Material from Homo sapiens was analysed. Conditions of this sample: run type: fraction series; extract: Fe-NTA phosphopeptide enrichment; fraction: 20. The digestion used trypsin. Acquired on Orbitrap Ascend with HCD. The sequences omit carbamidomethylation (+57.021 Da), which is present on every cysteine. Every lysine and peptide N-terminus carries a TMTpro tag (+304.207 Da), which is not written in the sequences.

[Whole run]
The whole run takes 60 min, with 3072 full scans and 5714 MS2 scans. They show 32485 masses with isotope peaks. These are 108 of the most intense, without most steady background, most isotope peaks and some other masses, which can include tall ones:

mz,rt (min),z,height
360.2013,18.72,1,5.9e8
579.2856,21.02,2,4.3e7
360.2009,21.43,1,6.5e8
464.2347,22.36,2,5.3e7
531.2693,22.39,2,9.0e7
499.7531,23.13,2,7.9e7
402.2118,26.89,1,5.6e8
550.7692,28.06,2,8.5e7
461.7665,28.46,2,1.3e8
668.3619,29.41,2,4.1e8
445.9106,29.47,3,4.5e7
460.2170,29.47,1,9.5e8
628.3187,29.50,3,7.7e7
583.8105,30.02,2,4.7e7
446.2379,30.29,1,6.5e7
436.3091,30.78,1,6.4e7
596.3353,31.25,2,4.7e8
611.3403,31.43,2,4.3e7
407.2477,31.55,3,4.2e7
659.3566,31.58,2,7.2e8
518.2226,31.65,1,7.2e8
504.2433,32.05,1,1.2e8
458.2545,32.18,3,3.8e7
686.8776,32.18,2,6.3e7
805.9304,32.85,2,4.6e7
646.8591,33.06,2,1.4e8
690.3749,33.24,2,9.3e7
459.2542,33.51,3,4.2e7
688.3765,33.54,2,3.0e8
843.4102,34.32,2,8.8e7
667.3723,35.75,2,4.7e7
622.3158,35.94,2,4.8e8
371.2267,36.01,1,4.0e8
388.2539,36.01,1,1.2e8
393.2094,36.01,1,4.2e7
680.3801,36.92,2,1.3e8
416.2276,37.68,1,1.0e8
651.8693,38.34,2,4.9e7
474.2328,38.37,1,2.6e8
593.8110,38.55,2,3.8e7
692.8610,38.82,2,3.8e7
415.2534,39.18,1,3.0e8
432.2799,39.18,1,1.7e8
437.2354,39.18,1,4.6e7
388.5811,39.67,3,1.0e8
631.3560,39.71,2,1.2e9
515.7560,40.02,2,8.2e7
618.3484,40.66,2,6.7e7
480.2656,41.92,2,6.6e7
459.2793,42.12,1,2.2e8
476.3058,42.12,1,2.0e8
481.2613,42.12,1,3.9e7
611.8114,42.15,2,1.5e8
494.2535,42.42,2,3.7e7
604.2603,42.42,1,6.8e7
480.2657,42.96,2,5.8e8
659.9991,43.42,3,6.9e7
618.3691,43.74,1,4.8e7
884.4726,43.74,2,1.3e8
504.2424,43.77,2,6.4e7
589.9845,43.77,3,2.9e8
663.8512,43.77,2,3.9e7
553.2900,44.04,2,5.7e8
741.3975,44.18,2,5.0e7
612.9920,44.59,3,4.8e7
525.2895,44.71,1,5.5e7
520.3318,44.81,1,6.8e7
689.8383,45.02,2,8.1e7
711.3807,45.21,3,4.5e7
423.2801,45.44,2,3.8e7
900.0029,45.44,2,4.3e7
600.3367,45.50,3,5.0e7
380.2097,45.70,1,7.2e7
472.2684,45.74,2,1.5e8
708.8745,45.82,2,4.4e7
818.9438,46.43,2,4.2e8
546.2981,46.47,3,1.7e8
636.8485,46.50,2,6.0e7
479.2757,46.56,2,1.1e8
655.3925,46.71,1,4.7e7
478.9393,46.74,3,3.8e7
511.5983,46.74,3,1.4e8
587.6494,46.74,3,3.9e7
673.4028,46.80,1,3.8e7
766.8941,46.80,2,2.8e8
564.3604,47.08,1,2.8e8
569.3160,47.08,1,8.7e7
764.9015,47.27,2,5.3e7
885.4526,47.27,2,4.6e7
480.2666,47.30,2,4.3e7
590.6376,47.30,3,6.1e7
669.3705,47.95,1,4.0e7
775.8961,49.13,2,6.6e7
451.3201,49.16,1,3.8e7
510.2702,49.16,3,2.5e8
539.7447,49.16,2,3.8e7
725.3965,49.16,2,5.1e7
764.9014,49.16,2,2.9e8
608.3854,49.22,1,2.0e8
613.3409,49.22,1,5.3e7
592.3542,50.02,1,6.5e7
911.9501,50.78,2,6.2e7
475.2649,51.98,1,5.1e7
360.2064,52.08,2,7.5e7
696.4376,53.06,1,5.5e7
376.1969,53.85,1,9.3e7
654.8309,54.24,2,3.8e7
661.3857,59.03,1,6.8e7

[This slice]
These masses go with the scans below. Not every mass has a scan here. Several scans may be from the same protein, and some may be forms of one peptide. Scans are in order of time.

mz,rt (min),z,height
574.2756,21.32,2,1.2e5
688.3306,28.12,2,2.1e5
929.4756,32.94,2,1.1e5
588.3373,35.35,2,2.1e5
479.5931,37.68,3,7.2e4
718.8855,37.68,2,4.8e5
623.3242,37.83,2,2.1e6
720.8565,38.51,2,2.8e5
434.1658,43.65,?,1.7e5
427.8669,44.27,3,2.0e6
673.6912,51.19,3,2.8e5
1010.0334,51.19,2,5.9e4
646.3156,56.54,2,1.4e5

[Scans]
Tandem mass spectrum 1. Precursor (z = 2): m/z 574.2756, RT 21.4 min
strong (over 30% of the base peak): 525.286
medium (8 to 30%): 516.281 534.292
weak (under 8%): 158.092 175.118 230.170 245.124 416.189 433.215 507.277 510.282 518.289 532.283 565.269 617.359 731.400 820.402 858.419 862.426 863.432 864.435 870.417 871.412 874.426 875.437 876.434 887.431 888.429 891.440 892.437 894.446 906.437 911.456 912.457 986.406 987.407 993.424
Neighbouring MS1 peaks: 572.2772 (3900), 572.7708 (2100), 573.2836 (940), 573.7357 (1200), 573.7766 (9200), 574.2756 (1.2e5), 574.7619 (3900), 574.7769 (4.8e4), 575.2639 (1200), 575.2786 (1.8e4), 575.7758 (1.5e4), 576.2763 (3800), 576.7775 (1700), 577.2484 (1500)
Assigned peaks: y1 at 175.118, y5 at 433.215, y6 at 532.283, y1-NH3 at 158.092, y2-NH3 at 245.124, y5-NH3 at 416.189, b3-H3PO4 at 518.289, b4-H3PO4 at 617.359, b6-H3PO4 at 731.400, b8-H3PO4 at 875.437, p-H3PO4 2+ at 525.286, p-H2O 2+ at 565.269
Plausible peptides: {"GSS(+79.97)VGGGSR": 0.65, "GS(+79.97)SVGGGSR": 0.30}
Same sequence; the site is what is uncertain.
Source protein: Mitogen-activated protein kinase kinase kinase 5 (MAP3K5, Q99683)

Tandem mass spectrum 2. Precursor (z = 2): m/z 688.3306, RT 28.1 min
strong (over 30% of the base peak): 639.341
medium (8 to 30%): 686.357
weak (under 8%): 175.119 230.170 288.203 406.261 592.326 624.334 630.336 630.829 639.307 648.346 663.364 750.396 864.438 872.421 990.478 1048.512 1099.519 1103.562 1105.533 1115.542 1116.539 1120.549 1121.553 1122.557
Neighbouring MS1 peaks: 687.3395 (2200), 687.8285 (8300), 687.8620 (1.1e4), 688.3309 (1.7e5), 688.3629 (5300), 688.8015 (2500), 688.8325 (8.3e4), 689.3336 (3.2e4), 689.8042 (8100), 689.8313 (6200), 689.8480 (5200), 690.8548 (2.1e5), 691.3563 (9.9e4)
Assigned peaks: y1 at 175.119, y2 at 288.203, b1 at 406.261, b3 at 592.326, b4 at 663.364, b5 at 750.396, b6 at 864.438, y7-H3PO4 at 686.357, y9-H3PO4 at 872.421, b8-H3PO4 at 990.478, b9-H3PO4 at 1103.562, p-H3PO4 2+ at 639.341
Plausible peptides: {"TADASNGS(+79.97)LR": 0.99}
Source protein: Rootletin (CROCC, Q5TZA2)

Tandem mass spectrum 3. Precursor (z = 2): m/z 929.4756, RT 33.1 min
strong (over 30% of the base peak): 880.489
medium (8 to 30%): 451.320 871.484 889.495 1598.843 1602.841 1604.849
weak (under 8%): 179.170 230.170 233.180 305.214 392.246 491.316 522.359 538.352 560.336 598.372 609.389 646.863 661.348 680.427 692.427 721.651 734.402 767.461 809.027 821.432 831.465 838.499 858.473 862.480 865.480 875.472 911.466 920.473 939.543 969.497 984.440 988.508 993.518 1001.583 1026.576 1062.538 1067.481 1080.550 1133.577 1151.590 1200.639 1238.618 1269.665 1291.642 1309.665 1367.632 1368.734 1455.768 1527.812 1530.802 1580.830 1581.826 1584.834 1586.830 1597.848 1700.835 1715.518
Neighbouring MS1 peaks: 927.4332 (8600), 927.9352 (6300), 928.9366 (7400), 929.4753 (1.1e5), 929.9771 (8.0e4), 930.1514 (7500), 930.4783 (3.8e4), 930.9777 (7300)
Assigned peaks: y1 at 451.320, y2 at 522.359, y3 at 609.389, y4 at 680.427, y5 at 767.461, y6 at 838.499, y7 at 939.543, y8 at 1026.576, y10 at 1200.639, y11 at 1367.632, b1 at 392.246, b2 at 491.316, y11-H3PO4 at 1269.665, y12-H3PO4 at 1368.734, b3-H3PO4 at 560.336, b5-H3PO4 at 734.402, b6-H3PO4 at 821.432, b8-H3PO4 at 993.518, b9-H3PO4 at 1080.550, b10-H3PO4 at 1151.590, b11-H3PO4 at 1238.618, b12-H3PO4 at 1309.665, p-H3PO4 2+ at 880.489, p-H2O 2+ at 920.473, intact tag at 305.214
Plausible peptides: {"SVS(+79.97)SSSTASASAK": 0.95}
Source protein: Hydroxyacyl-coenzyme A dehydrogenase, mitochondrial (HADH, Q16836)

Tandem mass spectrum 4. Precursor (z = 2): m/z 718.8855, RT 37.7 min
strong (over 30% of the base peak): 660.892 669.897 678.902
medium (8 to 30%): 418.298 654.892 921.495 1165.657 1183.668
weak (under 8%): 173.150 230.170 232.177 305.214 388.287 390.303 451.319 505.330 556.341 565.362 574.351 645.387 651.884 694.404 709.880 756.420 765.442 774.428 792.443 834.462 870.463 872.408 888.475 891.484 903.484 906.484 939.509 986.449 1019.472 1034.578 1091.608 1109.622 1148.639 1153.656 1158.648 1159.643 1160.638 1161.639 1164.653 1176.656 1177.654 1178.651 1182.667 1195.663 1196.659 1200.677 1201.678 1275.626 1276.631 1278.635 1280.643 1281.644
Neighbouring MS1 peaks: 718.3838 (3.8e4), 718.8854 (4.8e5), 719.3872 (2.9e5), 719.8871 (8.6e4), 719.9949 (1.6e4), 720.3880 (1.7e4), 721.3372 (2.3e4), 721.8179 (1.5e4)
Assigned peaks: y1 at 451.319, y2 at 565.362, y3 at 694.404, y4 at 765.442, y6 at 1019.472, b1 at 418.298, b2 at 505.330, b5 at 872.408, b6 at 986.449, y5-H3PO4 at 834.462, y6-H3PO4 at 921.495, b3-H3PO4 at 574.351, b4-H3PO4 at 645.387, b5-H3PO4 at 774.428, b6-H3PO4 at 888.475, a1 at 390.303, p-H3PO4 2+ at 669.897, p-H2O 2+ at 709.880, intact tag at 305.214
Plausible peptides: {"ISS(+79.97)AENK": 0.98}
Source protein: Centrosome and spindle pole-associated protein 1 (CSPP1, Q1MSJ5)

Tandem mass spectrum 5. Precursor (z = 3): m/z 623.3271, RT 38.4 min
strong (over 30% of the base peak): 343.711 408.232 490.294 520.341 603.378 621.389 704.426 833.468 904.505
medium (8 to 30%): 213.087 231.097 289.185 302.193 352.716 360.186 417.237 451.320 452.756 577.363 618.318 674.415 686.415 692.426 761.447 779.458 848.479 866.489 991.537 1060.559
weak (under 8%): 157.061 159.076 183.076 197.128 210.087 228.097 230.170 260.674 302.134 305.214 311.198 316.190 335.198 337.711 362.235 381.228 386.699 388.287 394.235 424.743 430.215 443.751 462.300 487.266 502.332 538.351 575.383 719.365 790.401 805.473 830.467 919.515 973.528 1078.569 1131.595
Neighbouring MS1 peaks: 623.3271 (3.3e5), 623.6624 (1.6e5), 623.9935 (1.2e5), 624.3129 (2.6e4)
Assigned peaks: y1 at 451.320, y2 at 618.318, y3 at 719.365, y3 2+ at 360.186, y4 at 790.401, b1 at 362.235, b2 at 490.294, b3 at 603.378, b4 at 704.426, b5 at 833.468, b6 at 904.505, b7 at 991.537, b8 at 1078.569, y2-H3PO4 at 520.341, y2-H3PO4 2+ at 260.674, y3-H3PO4 at 621.389, y3-H3PO4 2+ at 311.198, y4-H3PO4 at 692.426, y4-H2O 2+ at 386.699, y5-H3PO4 at 779.458, y5-H2O 2+ at 430.215, y6-H3PO4 at 866.489, b4-H2O at 686.415, b7-H2O at 973.528, b8-H2O at 1060.559, b9-H2O at 1131.595, a2 at 462.300, a3 at 575.383, a5 at 805.473, internal AS at 159.076, internal TE-H2O at 213.087, internal TE at 231.097, internal TEA at 302.134, intact tag at 305.214
Plausible peptides: {"GQLTEASSATS(+79.97)K": 0.99}
Source protein: Inositol 1,4,5-trisphosphate-gated calcium channel ITPR2 (ITPR2, Q14571)

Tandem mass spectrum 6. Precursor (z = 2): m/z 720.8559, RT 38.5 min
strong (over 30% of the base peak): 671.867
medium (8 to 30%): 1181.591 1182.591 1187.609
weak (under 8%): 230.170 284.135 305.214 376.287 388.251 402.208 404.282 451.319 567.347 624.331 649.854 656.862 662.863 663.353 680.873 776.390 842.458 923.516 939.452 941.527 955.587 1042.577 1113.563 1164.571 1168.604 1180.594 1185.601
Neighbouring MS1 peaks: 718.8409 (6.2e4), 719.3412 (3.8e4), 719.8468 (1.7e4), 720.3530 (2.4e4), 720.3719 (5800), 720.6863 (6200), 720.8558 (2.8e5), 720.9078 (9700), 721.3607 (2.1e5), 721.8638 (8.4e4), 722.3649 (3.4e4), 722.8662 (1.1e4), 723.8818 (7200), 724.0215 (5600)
Assigned peaks: b1 at 404.282, b2 at 567.347, b5 at 842.458, b6 at 941.527, b7 at 1042.577, y4-H3PO4 at 402.208, y8-H3PO4 at 776.390, y9-H3PO4 at 939.452, b6-H2O at 923.516, a1 at 376.287, p-H3PO4 2+ at 671.867, intact tag at 305.214
Plausible peptides: {"VYSTSVTGS(+79.97)R": 0.95}
Source protein: SH3 domain-binding glutamic acid-rich-like protein 3 (SH3BGRL3, Q9H299)

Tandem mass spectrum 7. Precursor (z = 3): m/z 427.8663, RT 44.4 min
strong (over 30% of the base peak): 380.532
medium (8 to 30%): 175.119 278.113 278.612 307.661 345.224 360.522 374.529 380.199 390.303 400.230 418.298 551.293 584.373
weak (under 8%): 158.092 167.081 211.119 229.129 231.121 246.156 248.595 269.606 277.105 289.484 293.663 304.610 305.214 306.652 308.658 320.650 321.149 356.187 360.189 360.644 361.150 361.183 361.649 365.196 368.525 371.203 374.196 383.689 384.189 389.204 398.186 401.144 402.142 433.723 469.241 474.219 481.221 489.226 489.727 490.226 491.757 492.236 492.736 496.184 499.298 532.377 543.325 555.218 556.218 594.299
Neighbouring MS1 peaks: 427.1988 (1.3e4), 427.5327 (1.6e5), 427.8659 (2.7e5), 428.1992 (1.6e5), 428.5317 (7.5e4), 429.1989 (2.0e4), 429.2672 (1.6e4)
Assigned peaks: -
Plausible peptides: not identified

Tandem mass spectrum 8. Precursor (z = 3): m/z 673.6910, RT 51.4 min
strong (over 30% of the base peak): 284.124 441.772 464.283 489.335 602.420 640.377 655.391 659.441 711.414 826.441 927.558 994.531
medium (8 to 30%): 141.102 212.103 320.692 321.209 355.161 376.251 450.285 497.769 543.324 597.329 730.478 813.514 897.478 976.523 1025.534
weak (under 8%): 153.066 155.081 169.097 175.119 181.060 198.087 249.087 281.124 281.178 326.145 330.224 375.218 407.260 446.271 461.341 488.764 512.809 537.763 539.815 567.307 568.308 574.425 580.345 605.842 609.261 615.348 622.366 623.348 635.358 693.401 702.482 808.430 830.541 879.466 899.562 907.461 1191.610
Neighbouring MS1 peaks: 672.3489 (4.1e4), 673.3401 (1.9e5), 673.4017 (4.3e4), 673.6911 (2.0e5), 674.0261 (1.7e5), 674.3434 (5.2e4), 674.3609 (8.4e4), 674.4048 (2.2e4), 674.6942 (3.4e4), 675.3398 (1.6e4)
Assigned peaks: y1 at 175.119, y4 at 446.271, y5 at 543.324, y6 at 640.377, y6 2+ at 320.692, y7 at 711.414, y8 at 826.441, y9 at 897.478, y10 at 994.531, y10 2+ at 497.769, b1 at 376.251, b2 at 489.335, b3 at 602.420, b4 at 659.441, b5 at 730.478, b7 at 1025.534, y6-H2O at 622.366, y6-NH3 at 623.348, y7-H2O at 693.401, y8-H2O at 808.430, y9-H2O at 879.466, y10-H2O at 976.523, y10-H2O 2+ at 488.764, y12-H3PO4 at 1191.610, b6-H3PO4 at 813.514, b7-H3PO4 at 927.558, a2 at 461.341, a3 at 574.425, a5 at 702.482, internal PA-CO at 141.102, internal PG at 155.081, internal PA at 169.097, internal NP at 212.103, internal PAD at 284.124, internal PADA at 355.161
Plausible peptides: {"ALIGAT(+79.97)NPADAPPGTIR": 0.99}
Source protein: Nucleoside diphosphate kinase 3 (NME3, Q13232)

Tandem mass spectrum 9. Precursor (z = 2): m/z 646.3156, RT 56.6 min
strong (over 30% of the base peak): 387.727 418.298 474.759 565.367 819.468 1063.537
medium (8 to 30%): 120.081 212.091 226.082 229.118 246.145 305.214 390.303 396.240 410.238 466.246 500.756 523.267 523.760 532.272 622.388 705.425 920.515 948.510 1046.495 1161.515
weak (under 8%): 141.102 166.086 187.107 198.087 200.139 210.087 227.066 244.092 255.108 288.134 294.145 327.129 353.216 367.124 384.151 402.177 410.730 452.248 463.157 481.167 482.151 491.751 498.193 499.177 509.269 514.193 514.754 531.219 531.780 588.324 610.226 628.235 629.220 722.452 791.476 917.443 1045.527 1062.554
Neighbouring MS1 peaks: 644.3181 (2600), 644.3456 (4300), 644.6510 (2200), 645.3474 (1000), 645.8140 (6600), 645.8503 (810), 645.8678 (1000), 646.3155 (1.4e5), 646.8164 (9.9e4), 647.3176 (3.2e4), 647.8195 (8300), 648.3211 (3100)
Assigned peaks: y2 at 246.145, b1 at 418.298, b2 at 565.367, b3 at 622.388, b5 at 917.443, b6 at 1046.495, y2-NH3 at 229.118, b4-H3PO4 at 705.425, b5-H3PO4 at 819.468, b6-H3PO4 at 948.510, b7-H3PO4 at 1062.554, a1 at 390.303, internal NE-H2O at 226.082, internal NE at 244.092, immonium F at 120.081, intact tag at 305.214
Plausible peptides: {"IFGT(+79.97)NENL": 0.99}
Source protein: Small integral membrane protein 27 (SMIM27, A0A1B0GUW7)

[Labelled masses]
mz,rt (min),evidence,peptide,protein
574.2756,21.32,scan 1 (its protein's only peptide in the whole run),GSS(+79.97)VGGGSR (site uncertain),MAP3K5 (rests on one peptide)
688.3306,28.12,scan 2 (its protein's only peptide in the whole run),TADASNGS(+79.97)LR,CROCC (rests on one peptide)
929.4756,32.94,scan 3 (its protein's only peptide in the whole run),SVS(+79.97)SSSTASASAK,HADH (rests on one peptide)
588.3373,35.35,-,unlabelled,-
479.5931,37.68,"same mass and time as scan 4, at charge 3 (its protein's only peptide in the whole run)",ISS(+79.97)AENK,CSPP1 (rests on one peptide)
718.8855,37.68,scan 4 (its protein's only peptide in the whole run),ISS(+79.97)AENK,CSPP1 (rests on one peptide)
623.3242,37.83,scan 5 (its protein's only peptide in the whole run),GQLTEASSATS(+79.97)K,ITPR2 (rests on one peptide)
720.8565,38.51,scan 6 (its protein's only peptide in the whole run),VYSTSVTGS(+79.97)R,SH3BGRL3 (rests on one peptide)
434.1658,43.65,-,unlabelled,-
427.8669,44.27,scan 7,unlabelled,-
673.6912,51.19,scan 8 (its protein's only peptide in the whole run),ALIGAT(+79.97)NPADAPPGTIR,NME3 (rests on one peptide)
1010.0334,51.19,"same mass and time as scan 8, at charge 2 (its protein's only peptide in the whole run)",ALIGAT(+79.97)NPADAPPGTIR,NME3 (rests on one peptide)
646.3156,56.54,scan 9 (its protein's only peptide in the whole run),IFGT(+79.97)NENL,SMIM27 (rests on one peptide)